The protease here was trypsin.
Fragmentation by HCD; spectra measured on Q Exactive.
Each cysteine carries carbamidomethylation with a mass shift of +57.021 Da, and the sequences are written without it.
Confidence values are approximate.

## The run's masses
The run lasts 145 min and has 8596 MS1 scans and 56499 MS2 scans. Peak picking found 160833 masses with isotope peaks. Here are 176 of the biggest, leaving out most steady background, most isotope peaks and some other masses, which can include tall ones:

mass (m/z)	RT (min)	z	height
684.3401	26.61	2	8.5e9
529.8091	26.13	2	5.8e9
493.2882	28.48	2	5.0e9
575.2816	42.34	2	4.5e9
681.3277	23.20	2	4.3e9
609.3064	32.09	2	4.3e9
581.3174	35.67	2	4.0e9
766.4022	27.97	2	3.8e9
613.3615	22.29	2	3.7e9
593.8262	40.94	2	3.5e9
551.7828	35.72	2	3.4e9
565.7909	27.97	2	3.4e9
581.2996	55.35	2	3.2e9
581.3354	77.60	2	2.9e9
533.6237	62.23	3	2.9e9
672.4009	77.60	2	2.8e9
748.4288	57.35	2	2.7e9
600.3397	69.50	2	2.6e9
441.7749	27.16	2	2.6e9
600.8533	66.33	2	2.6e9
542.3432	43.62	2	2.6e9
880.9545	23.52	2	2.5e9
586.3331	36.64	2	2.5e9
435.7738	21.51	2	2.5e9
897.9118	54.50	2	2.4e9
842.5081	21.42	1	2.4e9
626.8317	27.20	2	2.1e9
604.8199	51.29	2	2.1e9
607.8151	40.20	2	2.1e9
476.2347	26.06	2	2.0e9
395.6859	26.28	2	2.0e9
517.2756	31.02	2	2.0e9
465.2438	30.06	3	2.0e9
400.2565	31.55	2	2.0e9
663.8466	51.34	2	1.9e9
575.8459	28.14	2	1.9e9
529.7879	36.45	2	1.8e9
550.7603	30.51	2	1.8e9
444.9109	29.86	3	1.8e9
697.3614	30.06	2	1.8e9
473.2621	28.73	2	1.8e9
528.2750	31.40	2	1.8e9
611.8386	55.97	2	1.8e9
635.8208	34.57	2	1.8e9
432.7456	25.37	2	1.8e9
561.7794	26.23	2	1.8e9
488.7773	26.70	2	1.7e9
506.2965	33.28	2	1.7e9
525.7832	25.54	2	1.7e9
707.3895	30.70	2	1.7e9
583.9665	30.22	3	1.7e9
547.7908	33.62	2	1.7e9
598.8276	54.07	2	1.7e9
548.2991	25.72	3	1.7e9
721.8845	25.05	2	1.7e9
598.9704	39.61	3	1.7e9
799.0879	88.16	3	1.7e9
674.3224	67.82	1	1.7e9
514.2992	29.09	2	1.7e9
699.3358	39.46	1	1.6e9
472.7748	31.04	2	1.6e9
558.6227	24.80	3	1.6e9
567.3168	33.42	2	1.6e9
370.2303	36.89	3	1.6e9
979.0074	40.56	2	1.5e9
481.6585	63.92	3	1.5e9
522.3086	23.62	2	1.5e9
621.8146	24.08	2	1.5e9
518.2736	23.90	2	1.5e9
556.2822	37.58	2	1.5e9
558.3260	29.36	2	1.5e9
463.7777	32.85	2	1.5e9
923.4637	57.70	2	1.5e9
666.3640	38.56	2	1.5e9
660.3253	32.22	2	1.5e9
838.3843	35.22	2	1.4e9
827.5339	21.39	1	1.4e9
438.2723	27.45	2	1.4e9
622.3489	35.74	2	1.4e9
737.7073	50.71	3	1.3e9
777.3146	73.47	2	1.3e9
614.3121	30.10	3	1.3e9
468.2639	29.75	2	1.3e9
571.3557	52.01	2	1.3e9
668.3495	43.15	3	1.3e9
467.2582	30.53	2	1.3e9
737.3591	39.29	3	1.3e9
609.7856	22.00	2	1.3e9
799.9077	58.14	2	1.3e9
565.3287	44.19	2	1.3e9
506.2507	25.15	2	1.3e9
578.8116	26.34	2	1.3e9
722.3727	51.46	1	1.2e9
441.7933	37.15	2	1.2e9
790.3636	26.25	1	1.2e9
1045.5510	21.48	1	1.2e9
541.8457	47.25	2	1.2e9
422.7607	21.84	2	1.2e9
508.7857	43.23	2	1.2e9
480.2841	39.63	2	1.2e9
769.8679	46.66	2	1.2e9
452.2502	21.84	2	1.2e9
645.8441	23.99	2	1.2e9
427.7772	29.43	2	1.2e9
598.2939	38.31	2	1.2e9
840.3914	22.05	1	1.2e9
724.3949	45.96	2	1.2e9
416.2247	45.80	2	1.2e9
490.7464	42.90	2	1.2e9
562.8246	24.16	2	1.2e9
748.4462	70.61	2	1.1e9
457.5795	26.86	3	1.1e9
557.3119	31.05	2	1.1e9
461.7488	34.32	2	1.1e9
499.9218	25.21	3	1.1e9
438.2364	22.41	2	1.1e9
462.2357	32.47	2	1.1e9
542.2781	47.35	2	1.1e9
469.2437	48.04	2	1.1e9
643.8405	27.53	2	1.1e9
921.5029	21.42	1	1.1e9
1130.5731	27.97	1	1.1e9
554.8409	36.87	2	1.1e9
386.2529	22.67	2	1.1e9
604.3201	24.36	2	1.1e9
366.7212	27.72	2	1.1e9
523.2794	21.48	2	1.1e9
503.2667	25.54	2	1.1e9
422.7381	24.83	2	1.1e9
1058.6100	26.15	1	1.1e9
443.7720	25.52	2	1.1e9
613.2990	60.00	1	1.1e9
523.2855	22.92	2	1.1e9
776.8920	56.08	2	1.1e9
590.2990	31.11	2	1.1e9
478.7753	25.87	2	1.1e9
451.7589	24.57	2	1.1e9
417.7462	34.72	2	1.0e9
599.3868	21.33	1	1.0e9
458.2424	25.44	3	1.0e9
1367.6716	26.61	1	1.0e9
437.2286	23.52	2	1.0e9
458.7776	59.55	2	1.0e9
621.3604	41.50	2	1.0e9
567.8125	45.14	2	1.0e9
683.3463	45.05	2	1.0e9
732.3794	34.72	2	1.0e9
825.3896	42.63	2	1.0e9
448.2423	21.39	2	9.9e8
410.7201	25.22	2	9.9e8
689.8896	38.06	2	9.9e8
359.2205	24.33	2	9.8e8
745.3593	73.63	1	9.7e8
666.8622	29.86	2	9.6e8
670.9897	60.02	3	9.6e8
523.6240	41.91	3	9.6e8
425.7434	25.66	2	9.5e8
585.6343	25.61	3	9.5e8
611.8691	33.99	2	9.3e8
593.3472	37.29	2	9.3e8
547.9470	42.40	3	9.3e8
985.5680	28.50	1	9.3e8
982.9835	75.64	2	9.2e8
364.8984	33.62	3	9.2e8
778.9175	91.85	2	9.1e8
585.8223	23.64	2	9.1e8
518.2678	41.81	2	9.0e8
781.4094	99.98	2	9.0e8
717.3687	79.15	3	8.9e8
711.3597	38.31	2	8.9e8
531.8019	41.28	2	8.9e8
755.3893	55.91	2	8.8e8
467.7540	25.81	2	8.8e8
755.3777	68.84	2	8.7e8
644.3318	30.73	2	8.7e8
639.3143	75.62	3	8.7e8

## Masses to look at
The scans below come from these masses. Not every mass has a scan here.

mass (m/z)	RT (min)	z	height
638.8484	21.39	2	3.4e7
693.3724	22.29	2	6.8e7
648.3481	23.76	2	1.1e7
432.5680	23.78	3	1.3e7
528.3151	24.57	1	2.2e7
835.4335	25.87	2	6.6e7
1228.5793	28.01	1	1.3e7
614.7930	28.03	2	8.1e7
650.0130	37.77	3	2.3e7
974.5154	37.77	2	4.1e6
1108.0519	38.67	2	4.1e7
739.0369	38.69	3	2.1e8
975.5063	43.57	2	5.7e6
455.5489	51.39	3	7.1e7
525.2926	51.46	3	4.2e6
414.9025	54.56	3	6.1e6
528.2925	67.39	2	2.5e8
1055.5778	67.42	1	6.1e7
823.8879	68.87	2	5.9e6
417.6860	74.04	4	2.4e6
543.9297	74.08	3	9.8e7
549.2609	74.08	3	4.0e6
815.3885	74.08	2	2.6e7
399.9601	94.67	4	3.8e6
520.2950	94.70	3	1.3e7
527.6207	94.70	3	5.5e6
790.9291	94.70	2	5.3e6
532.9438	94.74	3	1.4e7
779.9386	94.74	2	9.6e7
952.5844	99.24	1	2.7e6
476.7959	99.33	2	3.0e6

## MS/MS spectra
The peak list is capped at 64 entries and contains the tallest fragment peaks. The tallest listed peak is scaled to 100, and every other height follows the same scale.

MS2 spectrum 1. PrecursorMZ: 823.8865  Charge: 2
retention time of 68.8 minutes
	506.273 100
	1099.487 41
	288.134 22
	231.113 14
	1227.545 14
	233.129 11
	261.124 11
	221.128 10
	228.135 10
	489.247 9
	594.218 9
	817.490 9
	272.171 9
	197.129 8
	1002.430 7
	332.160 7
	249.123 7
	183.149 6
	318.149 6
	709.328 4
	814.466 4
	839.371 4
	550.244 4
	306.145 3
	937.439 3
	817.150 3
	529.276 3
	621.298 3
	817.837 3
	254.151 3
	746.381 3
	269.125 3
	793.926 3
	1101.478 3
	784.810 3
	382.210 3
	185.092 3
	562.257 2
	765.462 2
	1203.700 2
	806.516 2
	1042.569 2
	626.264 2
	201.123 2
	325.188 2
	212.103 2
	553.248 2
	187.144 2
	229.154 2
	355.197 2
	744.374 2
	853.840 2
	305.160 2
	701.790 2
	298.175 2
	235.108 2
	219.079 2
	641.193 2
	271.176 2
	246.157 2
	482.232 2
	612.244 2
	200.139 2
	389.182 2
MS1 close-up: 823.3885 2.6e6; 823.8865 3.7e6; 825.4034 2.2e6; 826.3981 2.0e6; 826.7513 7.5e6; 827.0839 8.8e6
Peak identities: nothing assigned
Peptide matches: no confident match

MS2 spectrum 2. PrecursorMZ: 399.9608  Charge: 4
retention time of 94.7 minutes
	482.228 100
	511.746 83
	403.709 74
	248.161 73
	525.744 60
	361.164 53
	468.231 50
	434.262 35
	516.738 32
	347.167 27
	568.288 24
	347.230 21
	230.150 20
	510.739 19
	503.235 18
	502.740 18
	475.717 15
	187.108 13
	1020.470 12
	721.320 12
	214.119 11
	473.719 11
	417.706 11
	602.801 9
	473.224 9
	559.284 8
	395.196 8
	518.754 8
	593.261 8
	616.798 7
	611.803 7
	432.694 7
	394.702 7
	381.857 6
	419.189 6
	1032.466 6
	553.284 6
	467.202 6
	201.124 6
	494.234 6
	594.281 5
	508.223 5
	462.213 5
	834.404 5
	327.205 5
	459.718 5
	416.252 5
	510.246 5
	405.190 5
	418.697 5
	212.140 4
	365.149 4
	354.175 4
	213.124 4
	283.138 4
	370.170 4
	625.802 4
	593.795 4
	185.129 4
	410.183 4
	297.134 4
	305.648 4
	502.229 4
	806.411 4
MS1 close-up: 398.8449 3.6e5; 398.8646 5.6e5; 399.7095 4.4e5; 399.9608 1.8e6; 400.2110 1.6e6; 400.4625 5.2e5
Peak identities:
248.161: y2 +TK
347.230: y3 +V
434.262: y4 +S
214.119: b2 +VN
327.205: b3 +L
593.261: b5 +VE[Cation:Ca]
721.320: b6 +Q
834.404: b7 +L
230.150: y2-H2O
416.252: y4-H2O
1032.466: b9-H2O
806.411: a7
Peptide matches: {"VNLVEQLESLSVTK + a calcium ion in place of two protons (+37.947 Da) (site open)": "90%"}

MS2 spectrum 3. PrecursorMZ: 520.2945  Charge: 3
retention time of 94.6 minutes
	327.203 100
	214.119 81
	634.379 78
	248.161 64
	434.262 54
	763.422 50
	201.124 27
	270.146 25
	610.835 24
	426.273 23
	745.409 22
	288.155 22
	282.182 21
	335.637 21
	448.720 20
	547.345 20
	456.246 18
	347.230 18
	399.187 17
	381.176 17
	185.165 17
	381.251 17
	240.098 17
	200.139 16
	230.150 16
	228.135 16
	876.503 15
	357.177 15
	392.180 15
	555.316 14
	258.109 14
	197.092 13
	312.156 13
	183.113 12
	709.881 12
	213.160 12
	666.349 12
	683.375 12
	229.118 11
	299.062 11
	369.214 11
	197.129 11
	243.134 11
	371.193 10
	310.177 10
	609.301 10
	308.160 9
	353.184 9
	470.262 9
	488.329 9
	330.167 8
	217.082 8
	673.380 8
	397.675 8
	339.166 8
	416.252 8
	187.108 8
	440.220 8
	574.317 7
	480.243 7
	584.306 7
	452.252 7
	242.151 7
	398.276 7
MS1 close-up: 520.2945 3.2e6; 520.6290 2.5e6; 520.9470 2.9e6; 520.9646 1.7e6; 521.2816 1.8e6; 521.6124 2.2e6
Relative to scan 2, this peptide measures about 37.95 Da lighter. Recurring here: scan 2's b2, b3, y2, y3 and y4. Shifted by that mass: scan 2's b5 to 555.316, b6 to 683.375.
Peak identities:
248.161: y2 +TK
347.230: y3 +V
434.262: y4 +S
547.345: y5 +L
634.379: y6 +S
763.422: y7 +E
876.503: y8 +L
673.380: y12^2+
214.119: b2 +VN
327.203: b3 +L
426.273: b4 +V
555.316: b5 +E
683.375: b6 +Q
230.150: y2-H2O
416.252: y4-H2O
745.409: y7-H2O
197.092: b2-NH3
310.177: b3-NH3
666.349: b6-NH3
398.276: a4
183.113: internal SL-H2O
185.165: internal LV-CO
187.108: internal SV
200.139: internal NL-CO
201.124: internal SL
213.160: internal LV
217.082: internal ES
228.135: internal NL
229.118: internal VE
240.098: internal EQ-H2O
242.151: internal QL
243.134: internal LE
258.109: internal EQ
270.146: internal SLS-H2O
288.155: internal SLS
312.156: internal LES-H2O
330.167: internal LES
339.166: internal VEQ-H2O
353.184: internal EQL-H2O
357.177: internal VEQ
371.193: internal EQL
456.246: internal NLVE
470.262: internal LVEQ
Peptide matches: {"VNLVEQLESLSVTK": "99%"}

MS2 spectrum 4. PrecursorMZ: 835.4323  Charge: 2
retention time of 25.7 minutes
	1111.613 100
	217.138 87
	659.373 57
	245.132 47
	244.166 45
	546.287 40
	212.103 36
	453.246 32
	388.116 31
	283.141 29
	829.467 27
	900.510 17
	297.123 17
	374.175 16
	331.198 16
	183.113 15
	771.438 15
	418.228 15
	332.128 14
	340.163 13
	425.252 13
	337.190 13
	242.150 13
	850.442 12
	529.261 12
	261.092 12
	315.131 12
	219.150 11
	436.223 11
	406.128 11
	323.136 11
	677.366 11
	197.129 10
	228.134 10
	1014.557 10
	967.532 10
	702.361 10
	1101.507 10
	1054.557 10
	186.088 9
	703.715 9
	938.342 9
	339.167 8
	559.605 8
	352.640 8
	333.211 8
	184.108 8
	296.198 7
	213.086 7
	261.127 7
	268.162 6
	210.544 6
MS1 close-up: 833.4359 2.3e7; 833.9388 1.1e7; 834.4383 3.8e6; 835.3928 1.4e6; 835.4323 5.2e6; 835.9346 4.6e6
Peak identities:
244.166: y2 +PK
331.198: y3 +S
418.228: y4 +S
546.287: y5 +Q
659.373: y6 +I
900.510: y9 +AGI
1014.557: y10 +N
1111.613: y11 +P
245.132: b2 +LM
374.175: b3 +E
529.261: y5-NH3
217.138: a2
184.108: internal NP-CO
186.088: internal AN
212.103: internal NP
242.150: internal IQ
261.092: internal ME
283.141: internal ANP
315.131: internal EAN
332.128: internal MEA
340.163: internal PNAG
453.246: internal PNAGI
Peptide matches: {"LMEANPNAGIIQSSPK": "99%"}

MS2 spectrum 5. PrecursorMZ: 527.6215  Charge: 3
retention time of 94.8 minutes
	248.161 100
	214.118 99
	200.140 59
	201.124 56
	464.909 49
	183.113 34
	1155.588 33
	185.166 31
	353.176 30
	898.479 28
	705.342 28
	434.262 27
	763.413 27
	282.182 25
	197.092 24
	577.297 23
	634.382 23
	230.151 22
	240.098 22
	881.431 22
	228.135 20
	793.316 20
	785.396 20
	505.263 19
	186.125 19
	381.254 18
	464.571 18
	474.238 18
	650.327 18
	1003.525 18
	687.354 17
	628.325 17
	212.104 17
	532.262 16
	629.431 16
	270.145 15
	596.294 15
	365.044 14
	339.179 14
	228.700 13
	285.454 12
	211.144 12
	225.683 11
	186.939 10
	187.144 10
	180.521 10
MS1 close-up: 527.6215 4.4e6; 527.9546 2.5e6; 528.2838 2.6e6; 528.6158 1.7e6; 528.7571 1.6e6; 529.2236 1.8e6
Compared with scan 3, this peptide measures about 21.98 Da heavier. Shared peaks include scan 3's b2, y2, y4, y6 and y7. Shifted by that mass: scan 3's b5 to 577.297.
Peak identities:
248.161: y2 +TK
434.262: y4 +SV
634.382: y6 +SL
763.413: y7 +E
1155.588: y10 +E[Cation:Na]QL
214.118: b2 +VN
577.297: b5 +LVE[Cation:Na]
230.151: y2-H2O
197.092: b2-NH3
186.125: a2
Peptide matches: {"VNLVEQLESLSVTK, carrying a sodium ion in place of a proton (+21.982 Da) at an undetermined site": "90%"}

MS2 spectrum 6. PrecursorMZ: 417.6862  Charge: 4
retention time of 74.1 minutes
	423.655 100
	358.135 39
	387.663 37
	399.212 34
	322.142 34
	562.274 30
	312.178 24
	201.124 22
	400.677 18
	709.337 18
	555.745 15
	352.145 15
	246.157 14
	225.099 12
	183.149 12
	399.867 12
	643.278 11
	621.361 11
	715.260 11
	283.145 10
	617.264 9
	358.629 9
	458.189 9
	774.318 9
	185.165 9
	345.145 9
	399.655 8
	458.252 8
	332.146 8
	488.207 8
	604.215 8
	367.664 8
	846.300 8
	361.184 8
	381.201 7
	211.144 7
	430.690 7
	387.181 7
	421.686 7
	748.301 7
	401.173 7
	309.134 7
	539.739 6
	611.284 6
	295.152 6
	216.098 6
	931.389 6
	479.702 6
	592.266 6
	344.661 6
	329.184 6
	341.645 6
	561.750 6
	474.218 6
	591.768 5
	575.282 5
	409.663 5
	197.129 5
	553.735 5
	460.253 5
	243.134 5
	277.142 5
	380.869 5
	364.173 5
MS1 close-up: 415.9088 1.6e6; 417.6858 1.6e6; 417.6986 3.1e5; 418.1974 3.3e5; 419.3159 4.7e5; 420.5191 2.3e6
Peak identities:
312.178: y2 +HR
399.212: y3 +S
562.274: y4 +Y
709.337: y5 +F
488.207: y7^2+ +D[Cation:Ca]I
846.300: b7
295.152: y2-NH3
381.201: y3-H2O
Peptide matches: {"MGLEYVDIFYSHR plus a calcium ion in place of two protons (+37.947 Da), site not determined": "90%"}

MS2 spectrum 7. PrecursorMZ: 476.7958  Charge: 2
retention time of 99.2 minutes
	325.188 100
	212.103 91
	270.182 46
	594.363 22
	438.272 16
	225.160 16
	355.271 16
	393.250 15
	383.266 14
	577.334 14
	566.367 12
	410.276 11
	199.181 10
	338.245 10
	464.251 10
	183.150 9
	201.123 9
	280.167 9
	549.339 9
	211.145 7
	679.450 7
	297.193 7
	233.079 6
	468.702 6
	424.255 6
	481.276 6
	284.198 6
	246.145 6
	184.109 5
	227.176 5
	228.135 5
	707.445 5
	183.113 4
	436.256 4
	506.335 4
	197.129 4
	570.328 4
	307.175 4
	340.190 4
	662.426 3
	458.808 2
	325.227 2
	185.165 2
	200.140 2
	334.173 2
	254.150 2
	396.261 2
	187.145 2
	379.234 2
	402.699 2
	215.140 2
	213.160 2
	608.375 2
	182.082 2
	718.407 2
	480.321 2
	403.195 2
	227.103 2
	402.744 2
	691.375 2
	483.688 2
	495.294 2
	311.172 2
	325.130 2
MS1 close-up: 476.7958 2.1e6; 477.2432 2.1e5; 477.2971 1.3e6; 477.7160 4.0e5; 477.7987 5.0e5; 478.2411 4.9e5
Peak identities:
246.145: y2 +IN
570.328: y5 +PNL
270.182: b3 +VGL
383.266: b4 +L
480.321: b5 +P
594.363: b6 +N
707.445: b7 +L
228.135: y2-H2O
577.334: b6-NH3
355.271: a4
566.367: a6
679.450: a7
Peptide matches: {"VGLLPNLIN": "95%"}

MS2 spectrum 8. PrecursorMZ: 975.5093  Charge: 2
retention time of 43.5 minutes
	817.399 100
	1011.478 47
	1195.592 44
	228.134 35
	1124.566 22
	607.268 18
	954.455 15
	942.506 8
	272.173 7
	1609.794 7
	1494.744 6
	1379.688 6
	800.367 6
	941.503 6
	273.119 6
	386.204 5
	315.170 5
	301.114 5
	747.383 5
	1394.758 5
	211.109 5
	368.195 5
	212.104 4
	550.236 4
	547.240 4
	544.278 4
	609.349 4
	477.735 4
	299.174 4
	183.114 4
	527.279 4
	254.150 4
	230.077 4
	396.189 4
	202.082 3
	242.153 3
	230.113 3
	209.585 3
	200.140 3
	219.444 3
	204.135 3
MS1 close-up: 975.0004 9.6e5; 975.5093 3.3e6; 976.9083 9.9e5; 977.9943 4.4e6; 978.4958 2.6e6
Peak identities:
550.236: y5
607.268: y6 +G
817.399: y8 +PL
954.455: y9 +H
1011.478: y10 +G
1124.566: y11 +L
1195.592: y12 +A
747.383: y16^2+
228.134: b2 +IN
800.367: y8-NH3
211.109: b2-NH3
200.140: a2
230.077: internal N[Deamidated]GG
301.114: internal N[Deamidated]GGA
Peptide matches: {"INLN[Deamidated]GGAIALGHPLGCSGAR selected as M+1": "90%"}

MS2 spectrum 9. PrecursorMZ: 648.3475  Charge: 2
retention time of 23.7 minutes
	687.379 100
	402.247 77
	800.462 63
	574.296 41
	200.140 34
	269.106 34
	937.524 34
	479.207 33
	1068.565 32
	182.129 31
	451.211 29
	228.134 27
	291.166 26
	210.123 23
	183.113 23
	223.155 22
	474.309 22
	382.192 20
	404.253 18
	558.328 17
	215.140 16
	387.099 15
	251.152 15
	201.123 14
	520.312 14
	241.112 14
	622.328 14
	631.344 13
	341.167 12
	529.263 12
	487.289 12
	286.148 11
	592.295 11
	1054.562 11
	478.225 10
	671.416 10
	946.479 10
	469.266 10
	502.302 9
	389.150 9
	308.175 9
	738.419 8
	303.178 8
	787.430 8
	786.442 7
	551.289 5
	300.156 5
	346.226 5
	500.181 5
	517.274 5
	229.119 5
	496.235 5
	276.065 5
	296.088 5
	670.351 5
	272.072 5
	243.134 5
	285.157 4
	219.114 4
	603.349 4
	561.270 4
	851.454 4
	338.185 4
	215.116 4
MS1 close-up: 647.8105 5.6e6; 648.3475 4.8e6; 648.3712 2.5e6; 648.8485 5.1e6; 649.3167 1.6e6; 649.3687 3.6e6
Peak identities:
303.178: y3 +AGR
402.247: y4 +V
517.274: y5 +D
574.296: y6 +G
687.379: y7 +I
800.462: y8 +I
937.524: y9 +H
469.266: y9^2+
1068.565: y10 +M
228.134: b2 +QV
496.235: b4 +MH
215.116: y2-NH3
670.351: y7-NH3
210.123: b2-H2O
341.167: b3-H2O
478.225: b4-H2O
479.207: b4-NH3
592.295: b5-NH3
200.140: a2
223.155: internal HI-CO
241.112: internal MH-CO
251.152: internal HI
269.106: internal MH
382.192: internal MHI
Peptide matches: {"QVMHIIGDVAGR": "99%"}

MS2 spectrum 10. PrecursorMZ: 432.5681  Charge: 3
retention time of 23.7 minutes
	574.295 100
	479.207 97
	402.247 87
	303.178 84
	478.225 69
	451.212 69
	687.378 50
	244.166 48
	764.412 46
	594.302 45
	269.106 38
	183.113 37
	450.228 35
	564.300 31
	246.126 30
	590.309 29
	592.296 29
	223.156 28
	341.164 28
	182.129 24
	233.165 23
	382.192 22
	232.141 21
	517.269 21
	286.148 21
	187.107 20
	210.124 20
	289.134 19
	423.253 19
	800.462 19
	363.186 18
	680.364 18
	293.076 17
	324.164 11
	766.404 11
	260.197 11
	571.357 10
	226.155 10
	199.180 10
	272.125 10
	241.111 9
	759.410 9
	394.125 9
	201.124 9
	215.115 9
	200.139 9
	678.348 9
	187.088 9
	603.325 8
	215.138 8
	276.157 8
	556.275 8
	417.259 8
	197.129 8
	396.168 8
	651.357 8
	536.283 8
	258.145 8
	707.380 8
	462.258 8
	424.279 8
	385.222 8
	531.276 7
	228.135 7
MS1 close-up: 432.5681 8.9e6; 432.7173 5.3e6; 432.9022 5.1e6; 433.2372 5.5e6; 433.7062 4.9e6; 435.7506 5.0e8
The same neutral mass as scan 9, at another charge and at about the same time. Recurring here: scan 9's b2, y3, y4, y5, y6, y7 and y8.
Peak identities:
232.141: y2 +GR
303.178: y3 +A
402.247: y4 +V
517.269: y5 +D
574.295: y6 +G
687.378: y7 +I
800.462: y8 +I
228.135: b2 +QV
215.115: y2-NH3
286.148: y3-NH3
385.222: y4-NH3
210.124: b2-H2O
341.164: b3-H2O
478.225: b4-H2O
479.207: b4-NH3
592.296: b5-NH3
200.139: a2
241.111: internal MH-CO
269.106: internal MH
272.125: internal GDV
382.192: internal MHI
Peptide matches: {"QVMHIIGDVAGR": "99%"}

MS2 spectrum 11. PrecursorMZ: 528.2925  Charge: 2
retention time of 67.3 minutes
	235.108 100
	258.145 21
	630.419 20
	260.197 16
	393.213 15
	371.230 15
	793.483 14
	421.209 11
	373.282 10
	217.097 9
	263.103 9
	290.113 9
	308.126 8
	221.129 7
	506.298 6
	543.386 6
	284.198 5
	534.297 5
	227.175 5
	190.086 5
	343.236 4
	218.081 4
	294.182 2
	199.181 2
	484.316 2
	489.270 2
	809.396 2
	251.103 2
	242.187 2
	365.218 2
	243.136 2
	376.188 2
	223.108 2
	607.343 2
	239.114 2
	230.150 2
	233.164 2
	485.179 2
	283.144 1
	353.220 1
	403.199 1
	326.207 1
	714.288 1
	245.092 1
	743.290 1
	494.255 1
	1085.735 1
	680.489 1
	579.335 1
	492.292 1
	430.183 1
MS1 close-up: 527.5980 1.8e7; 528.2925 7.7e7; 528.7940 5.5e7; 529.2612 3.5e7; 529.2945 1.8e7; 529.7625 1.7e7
Peak identities:
260.197: y2 +LK
373.282: y3 +I
543.386: y5 +GI
630.419: y6 +S
793.483: y7 +Y
263.103: b2 +DF
242.187: y2-H2O
245.092: b2-H2O
235.108: a2
199.181: internal II-CO
223.108: internal YS-CO
227.175: internal II
251.103: internal YS
258.145: internal SGI
284.198: internal GII
290.113: internal YSG-H2O
308.126: internal YSG
371.230: internal SGII
421.209: internal YSGI
Peptide matches: {"DFYSGIILK": "99%"}

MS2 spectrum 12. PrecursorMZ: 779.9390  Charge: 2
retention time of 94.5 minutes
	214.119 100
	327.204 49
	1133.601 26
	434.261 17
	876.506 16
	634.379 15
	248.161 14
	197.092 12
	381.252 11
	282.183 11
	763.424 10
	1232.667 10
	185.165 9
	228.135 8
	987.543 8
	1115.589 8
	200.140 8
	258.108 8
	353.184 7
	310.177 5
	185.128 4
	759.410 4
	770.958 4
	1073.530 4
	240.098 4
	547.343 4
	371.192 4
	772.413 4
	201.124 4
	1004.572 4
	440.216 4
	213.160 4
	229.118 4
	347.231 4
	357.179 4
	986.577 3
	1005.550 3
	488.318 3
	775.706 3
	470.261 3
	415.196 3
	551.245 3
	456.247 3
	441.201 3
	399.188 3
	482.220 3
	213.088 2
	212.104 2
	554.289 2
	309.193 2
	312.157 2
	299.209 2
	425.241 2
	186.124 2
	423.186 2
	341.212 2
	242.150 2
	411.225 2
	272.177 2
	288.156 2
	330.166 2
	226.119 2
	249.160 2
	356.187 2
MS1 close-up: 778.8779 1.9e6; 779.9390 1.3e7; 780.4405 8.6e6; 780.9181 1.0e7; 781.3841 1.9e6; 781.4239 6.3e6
Same neutral mass as scan 3, at another charge and at about the same time. The peaks in common include that scan's b3, y2, y3, y4, y5, y6, y7 and y8.
Peak identities:
248.161: y2 +TK
347.231: y3 +V
434.261: y4 +S
547.343: y5 +L
634.379: y6 +S
763.424: y7 +E
876.506: y8 +L
1004.572: y9 +Q
1133.601: y10 +E
1232.667: y11 +V
214.119: b2 +VN
327.204: b3 +L
987.543: y9-NH3
1115.589: y10-H2O
197.092: b2-NH3
309.193: b3-H2O
310.177: b3-NH3
186.124: a2
299.209: a3
185.165: internal LV-CO
200.140: internal NL-CO
201.124: internal SL
213.160: internal LV
228.135: internal NL
229.118: internal VE
240.098: internal EQ-H2O
242.150: internal QL
258.108: internal EQ
288.156: internal SLS
312.157: internal LES-H2O
330.166: internal LES
353.184: internal EQL-H2O
357.179: internal VEQ
371.192: internal EQL
456.247: internal NLVE
470.261: internal LVEQ
Peptide matches: {"VNLVEQLESLSVTK": "99%"}

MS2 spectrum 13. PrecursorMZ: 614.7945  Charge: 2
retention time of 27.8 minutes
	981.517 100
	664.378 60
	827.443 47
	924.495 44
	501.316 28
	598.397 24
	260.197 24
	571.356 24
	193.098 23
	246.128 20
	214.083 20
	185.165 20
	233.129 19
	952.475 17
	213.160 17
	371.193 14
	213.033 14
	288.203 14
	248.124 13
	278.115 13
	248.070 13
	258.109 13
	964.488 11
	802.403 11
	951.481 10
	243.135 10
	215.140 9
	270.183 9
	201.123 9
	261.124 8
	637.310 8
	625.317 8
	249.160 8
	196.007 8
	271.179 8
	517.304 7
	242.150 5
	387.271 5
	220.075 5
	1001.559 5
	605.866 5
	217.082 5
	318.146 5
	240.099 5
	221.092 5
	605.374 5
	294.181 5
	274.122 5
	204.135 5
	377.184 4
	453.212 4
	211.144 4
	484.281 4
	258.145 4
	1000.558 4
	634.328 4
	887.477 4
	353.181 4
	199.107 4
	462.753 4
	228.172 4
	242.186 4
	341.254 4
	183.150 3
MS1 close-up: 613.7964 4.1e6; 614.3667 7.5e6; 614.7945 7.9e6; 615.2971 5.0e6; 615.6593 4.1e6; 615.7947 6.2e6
Peak identities:
288.203: y2 +LR
387.271: y3 +V
501.316: y4 +N
664.378: y5 +Y
827.443: y6 +Y
924.495: y7 +P
462.753: y7^2+
981.517: y8 +G
248.070: b2 +SC
271.179: y2-NH3
964.488: y8-NH3
220.075: a2
185.165: internal VL-CO
213.160: internal VL
233.129: internal PY-CO
261.124: internal PY
278.115: internal YN
318.146: internal GPY
377.184: internal YNV
Peptide matches: {"SCGPYYNVLR": "99%"}

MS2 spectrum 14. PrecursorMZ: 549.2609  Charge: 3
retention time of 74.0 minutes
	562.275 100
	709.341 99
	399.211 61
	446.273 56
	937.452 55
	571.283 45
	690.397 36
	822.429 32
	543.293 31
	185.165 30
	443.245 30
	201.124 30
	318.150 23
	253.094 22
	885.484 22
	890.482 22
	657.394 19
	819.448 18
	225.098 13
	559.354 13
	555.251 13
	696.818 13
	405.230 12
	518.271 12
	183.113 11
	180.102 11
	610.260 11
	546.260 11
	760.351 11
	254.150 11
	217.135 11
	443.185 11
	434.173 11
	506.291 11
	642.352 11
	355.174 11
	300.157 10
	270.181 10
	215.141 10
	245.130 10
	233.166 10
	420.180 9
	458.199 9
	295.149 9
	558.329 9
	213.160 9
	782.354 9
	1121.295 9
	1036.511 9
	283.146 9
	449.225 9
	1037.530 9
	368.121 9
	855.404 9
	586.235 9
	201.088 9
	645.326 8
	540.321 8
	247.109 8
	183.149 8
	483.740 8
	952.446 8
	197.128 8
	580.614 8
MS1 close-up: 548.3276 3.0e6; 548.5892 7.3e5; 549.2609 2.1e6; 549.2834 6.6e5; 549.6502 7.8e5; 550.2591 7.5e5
Relative to scan 6, this peptide measures about 21.95 Da lighter. The peaks in common include scan 6's y3, y4 and y5.
Peak identities:
399.211: y3 +SHR
562.275: y4 +Y
709.341: y5 +F
355.174: y5^2+
822.429: y6 +I
1036.511: y8 +VD
318.150: b3 +M[Oxidation]GL
610.260: b5 +EY
937.452: b8 +VDI
295.149: y2-NH3
254.150: b3-CH4SO
546.260: b5-CH4SO
645.326: b6-CH4SO
760.351: b7-CH4SO
300.157: internal GLE
Peptide matches: {"M[Oxidation]GLEYVDIFYSHR": "99%"}

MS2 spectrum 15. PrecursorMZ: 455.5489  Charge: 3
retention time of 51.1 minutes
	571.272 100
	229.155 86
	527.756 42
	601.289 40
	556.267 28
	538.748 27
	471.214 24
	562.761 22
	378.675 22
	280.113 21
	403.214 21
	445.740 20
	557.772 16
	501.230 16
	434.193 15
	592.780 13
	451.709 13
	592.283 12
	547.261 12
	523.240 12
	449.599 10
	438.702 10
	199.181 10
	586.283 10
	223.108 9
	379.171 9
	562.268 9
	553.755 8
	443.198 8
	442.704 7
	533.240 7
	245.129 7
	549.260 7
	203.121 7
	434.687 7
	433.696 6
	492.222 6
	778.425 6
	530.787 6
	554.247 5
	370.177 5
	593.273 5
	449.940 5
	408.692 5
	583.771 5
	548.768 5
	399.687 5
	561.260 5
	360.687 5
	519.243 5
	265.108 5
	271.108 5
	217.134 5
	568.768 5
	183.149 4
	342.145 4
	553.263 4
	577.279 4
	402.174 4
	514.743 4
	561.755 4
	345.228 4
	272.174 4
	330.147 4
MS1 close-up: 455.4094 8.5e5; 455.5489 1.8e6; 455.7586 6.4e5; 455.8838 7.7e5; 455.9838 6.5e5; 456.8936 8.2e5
Peak identities: nothing assigned
Peptide matches: none found

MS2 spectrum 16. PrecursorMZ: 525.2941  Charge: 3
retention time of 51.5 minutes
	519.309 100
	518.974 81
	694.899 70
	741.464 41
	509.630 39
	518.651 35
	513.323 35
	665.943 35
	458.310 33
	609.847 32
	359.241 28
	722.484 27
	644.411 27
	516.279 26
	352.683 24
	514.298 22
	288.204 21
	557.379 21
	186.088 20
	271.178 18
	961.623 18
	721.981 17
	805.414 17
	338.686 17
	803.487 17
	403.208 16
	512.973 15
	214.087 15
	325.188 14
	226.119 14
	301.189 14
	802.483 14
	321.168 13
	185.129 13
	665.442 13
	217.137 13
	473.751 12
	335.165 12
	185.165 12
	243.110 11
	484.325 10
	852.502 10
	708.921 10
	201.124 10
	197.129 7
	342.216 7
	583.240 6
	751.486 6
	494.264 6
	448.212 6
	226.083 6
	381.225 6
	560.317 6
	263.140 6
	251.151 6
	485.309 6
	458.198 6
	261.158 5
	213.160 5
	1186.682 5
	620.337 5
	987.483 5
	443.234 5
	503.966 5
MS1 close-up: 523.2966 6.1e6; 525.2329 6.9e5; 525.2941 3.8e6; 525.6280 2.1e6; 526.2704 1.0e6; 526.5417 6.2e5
Peak identities:
288.204: y2 +IR
359.241: y3 +A
458.310: y4 +V
557.379: y5 +V
644.411: y6 +S
741.464: y7 +P
560.317: y10^2+ +LNE[Cation:Na]
609.847: y11^2+ +V
694.899: y13^2+ +GI
186.088: b2 +GQ
243.110: b3 +G
271.178: y2-NH3
342.216: y3-NH3
226.083: b3-NH3
Peptide matches: {"GQGIVLNEPSVVAIR with a sodium ion in place of a proton (+21.982 Da) (unlocalised)": "90%"}

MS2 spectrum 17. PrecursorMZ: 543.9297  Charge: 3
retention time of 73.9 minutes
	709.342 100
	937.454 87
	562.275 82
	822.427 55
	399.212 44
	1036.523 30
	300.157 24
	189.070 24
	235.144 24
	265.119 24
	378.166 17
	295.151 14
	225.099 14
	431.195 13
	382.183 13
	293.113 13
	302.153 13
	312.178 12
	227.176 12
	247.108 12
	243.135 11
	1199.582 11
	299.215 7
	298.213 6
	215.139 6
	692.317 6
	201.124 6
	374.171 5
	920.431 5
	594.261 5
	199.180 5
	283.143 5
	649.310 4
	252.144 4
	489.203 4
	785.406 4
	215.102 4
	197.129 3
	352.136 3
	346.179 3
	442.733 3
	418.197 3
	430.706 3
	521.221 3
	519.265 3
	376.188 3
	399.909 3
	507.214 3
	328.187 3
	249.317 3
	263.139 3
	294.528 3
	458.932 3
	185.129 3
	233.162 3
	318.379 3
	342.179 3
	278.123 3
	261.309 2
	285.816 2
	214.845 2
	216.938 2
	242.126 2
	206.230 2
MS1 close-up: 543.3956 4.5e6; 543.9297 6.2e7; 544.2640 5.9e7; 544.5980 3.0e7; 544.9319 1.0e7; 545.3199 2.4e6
Against scan 14, the neutral mass is about 15.99 Da lighter. The peaks in common include scan 14's y3, y4, y5, y6 and y8. Moved by the same mass: scan 14's b3 to 302.153, b5 to 594.261.
Peak identities:
312.178: y2 +HR
399.212: y3 +S
562.275: y4 +Y
709.342: y5 +F
822.427: y6 +I
937.454: y7 +D
1036.523: y8 +V
1199.582: y9 +Y
189.070: b2 +MG
302.153: b3 +L
431.195: b4 +E
594.261: b5 +Y
295.151: y2-NH3
382.183: y3-NH3
692.317: y5-NH3
920.431: y7-NH3
215.102: internal VD
215.139: internal LE-CO
225.099: internal SH
235.144: internal YV-CO
243.135: internal LE
263.139: internal YV
265.119: internal EY-CO
293.113: internal EY
300.157: internal GLE
328.187: internal VDI
376.188: internal DIF
378.166: internal YVD
Peptide matches: {"MGLEYVDIFYSHR": "99%"}

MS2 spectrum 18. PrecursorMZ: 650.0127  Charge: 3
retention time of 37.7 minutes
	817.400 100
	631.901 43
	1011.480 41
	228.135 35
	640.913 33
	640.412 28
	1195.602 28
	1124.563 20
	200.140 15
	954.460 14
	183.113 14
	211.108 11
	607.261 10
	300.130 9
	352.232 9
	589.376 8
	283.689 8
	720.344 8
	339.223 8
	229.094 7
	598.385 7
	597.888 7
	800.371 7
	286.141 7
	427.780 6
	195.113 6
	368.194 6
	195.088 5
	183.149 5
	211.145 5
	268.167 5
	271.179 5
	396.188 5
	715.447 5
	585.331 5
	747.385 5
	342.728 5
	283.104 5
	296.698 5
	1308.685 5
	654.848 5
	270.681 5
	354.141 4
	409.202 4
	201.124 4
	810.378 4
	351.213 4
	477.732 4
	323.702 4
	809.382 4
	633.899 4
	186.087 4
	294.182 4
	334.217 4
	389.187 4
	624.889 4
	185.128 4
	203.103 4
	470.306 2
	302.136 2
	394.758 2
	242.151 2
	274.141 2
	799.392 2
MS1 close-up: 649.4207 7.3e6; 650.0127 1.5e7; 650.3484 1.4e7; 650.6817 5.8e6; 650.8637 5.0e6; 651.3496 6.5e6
Peak identities:
607.261: y6
720.344: y7 +L
817.400: y8 +P
409.202: y8^2+
954.460: y9 +H
477.732: y9^2+
1011.480: y10 +G
1124.563: y11 +L
1195.602: y12 +A
1308.685: y13 +I
654.848: y13^2+
747.385: y16^2+ +GGA
228.135: b2 +IN
799.392: y8-H2O
800.371: y8-NH3
211.108: b2-NH3
200.140: a2
183.149: internal PL-CO
185.128: internal AI
186.087: internal GGA
195.088: internal GH
211.145: internal PL
229.094: internal NGG
242.151: internal GAI
268.167: internal PLG
300.130: internal NGGA
Peptide matches: {"INLNGGAIALGHPLGCSGAR": "99%"}

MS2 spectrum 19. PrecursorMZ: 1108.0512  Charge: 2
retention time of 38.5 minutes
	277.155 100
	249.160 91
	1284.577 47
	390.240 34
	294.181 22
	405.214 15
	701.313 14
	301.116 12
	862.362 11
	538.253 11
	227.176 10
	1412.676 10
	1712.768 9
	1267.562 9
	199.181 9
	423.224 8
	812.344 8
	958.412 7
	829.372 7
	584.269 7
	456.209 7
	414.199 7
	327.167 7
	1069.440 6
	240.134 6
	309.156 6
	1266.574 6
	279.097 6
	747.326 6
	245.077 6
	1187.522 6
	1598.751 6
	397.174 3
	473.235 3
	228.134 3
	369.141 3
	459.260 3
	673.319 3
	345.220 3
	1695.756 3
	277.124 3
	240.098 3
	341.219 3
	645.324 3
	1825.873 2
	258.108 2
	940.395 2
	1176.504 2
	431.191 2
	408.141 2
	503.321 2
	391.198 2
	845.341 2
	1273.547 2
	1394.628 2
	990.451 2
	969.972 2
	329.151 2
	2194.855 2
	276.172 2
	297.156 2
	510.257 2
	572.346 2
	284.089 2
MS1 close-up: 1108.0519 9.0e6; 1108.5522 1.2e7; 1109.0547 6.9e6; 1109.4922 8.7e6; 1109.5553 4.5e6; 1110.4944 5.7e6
Peak identities:
294.181: y2 +FK
423.224: y3 +E
538.253: y4 +D
701.313: y5 +Y
829.372: y6 +Q
958.412: y7 +E
1187.522: y9 +TQ
1284.577: y10 +P
1412.676: y11 +K
1598.751: y13 +GE
1712.768: y14 +N
1825.873: y15 +L
969.972: y16^2+ +L
277.155: b2 +YI
390.240: b3 +L
503.321: b4 +L
276.172: y2-H2O
405.214: y3-H2O
812.344: y6-NH3
940.395: y7-H2O
1069.440: y8-NH3
1266.574: y10-H2O
1267.562: y10-NH3
1695.756: y14-NH3
249.160: a2
199.181: internal IL-CO
227.176: internal IL
228.134: internal LN
240.098: internal QE-H2O
245.077: internal DE
258.108: internal QE
279.097: internal YD
301.116: internal NGE
309.156: internal PTQ-H2O
327.167: internal PTQ
341.219: internal LLN
408.141: internal YDE
414.199: internal LNGE
456.209: internal PTQE
584.269: internal PTQEQ
Peptide matches: {"YILLNGEKPTQEQYDEFK": "99%"}

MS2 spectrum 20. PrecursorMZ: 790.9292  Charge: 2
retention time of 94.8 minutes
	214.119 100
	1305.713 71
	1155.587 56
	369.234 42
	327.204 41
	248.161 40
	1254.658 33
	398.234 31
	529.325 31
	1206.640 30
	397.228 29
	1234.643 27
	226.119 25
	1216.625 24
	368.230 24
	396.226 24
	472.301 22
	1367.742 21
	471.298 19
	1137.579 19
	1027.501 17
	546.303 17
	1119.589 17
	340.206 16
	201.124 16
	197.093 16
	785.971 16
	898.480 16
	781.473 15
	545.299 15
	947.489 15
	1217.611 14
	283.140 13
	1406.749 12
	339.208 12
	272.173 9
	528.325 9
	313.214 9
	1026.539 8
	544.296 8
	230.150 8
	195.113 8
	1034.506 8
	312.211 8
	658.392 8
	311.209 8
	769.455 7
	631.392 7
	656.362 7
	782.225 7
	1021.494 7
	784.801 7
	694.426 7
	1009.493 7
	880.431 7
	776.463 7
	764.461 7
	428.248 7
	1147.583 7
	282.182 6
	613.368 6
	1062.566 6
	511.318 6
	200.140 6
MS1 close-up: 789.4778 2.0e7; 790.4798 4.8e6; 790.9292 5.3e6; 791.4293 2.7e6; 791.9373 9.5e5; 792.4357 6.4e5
The same neutral mass as scan 5, in a different charge state and at about the same time. A modification may sit on another residue here, which would move the fragments between the two sites. Recurring here: scan 5's b2, y2 and y10.
Peak identities:
248.161: y2 +TK
898.480: y8
1026.539: y9 +Q
1155.587: y10 +E
1254.658: y11 +V
1367.742: y12 +L
214.119: b2 +VN
327.204: b3 +L
947.489: b8
1034.506: b9 +S
1147.583: b10 +L
1234.643: b11 +S
230.150: y2-H2O
529.325: y5-H2O
1137.579: y10-H2O
197.093: b2-NH3
1216.625: b11-H2O
1217.611: b11-NH3
1206.640: a11
201.124: internal SL
Peptide matches: {"VNLVEQLESLSVTK plus a sodium ion in place of a proton (+21.982 Da), site not determined": "90%"}

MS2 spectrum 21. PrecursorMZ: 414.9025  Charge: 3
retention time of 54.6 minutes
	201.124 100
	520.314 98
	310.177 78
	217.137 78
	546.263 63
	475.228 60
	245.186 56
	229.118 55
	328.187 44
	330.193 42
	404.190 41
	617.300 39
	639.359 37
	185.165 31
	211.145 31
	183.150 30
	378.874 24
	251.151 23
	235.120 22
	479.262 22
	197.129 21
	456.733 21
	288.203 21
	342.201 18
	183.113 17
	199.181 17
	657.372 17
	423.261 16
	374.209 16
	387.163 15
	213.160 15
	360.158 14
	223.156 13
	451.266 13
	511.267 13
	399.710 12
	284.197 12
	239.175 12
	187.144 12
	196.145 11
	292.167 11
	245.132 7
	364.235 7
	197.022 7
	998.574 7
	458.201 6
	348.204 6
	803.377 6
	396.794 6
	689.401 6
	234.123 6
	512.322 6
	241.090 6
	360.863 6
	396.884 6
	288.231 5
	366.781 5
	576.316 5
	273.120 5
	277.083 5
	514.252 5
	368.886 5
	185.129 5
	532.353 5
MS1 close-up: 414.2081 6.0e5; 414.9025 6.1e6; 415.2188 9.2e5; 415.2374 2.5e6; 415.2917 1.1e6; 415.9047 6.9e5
Peak identities:
310.177: y2 +YK
423.261: y3 +I
520.314: y4 +P
657.372: y5 +H
998.574: y8 +DLL
245.132: b2 +ML
360.158: b3 +D
292.167: y2-H2O
217.137: a2
342.201: internal LDL
348.204: internal LHP
364.235: internal LLH
374.209: internal PIY
479.262: internal DLLH
511.267: internal HPIY
Peptide matches: {"MLDLLHPIYK": "99%"}

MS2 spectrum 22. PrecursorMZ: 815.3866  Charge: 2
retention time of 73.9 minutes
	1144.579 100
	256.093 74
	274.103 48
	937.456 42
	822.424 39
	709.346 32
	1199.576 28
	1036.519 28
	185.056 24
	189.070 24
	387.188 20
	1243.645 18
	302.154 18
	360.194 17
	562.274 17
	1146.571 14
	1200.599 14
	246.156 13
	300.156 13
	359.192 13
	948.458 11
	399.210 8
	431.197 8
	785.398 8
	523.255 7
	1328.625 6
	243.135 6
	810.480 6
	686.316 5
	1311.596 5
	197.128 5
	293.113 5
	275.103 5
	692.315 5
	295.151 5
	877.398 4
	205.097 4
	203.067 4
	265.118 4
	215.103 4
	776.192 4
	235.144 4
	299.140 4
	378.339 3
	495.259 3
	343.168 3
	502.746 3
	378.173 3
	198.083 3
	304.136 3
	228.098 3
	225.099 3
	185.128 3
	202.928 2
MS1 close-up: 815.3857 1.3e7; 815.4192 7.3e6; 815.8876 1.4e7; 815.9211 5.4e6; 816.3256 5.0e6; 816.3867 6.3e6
Same neutral mass as scan 17, in a different charge state and at about the same time. Shared peaks include that scan's b4, y3, y4, y5, y6, y7, y8 and y9.
Peak identities:
399.210: y3 +SHR
562.274: y4 +Y
709.346: y5 +F
822.424: y6 +I
937.456: y7 +D
1036.519: y8 +V
1199.576: y9 +Y
1328.625: y10 +E
189.070: b2 +MG
302.154: b3 +L
431.197: b4 +E
295.151: y2-NH3
692.315: y5-NH3
1311.596: y10-NH3
300.156: internal GLE
Peptide matches: {"MGLEYVDIFYSHR": "90%"}
Apparently also in the isolation window: DSAIVPVYYYVNAR/2 at m/z 815.42, with b2 203.067, y2 246.156, b3 274.103, b4 387.188, y6 785.398, y7 948.458, y9 1144.579, y10 1243.645

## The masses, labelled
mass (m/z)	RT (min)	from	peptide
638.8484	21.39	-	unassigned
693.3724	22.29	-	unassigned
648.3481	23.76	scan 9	QVMHIIGDVAGR
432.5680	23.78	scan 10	QVMHIIGDVAGR
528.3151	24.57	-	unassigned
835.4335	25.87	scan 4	LMEANPNAGIIQSSPK
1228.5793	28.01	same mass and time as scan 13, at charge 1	SCGPYYNVLR
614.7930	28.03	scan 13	SCGPYYNVLR
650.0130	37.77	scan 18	INLNGGAIALGHPLGCSGAR
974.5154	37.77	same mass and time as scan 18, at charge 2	INLNGGAIALGHPLGCSGAR
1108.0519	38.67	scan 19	YILLNGEKPTQEQYDEFK
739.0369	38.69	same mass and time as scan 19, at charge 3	YILLNGEKPTQEQYDEFK
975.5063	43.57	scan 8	INLN[Deamidated]GGAIALGHPLGCSGAR selected as M+1
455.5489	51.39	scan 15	unassigned
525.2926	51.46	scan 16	GQGIVLNEPSVVAIR with a sodium ion in place of a proton (+21.982 Da) (unlocalised)
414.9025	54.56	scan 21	MLDLLHPIYK
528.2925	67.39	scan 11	DFYSGIILK
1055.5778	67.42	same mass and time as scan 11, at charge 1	DFYSGIILK
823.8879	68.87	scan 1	unassigned
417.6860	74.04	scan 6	MGLEYVDIFYSHR and a calcium ion in place of two protons (+37.947 Da), position not fixed by the fragments
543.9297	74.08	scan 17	MGLEYVDIFYSHR
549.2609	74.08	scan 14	M[Oxidation]GLEYVDIFYSHR
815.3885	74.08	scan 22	MGLEYVDIFYSHR
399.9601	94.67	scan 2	VNLVEQLESLSVTK and a calcium ion in place of two protons (+37.947 Da), position not fixed by the fragments
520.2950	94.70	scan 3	VNLVEQLESLSVTK
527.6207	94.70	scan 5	VNLVEQLESLSVTK plus a sodium ion in place of a proton (+21.982 Da), site not determined
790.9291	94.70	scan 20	VNLVEQLESLSVTK with a sodium ion in place of a proton (+21.982 Da) (unlocalised)
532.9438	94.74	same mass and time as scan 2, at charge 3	VNLVEQLESLSVTK and a calcium ion in place of two protons (+37.947 Da), position not fixed by the fragments
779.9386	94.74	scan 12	VNLVEQLESLSVTK
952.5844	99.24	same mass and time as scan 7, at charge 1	VGLLPNLIN
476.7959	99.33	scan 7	VGLLPNLIN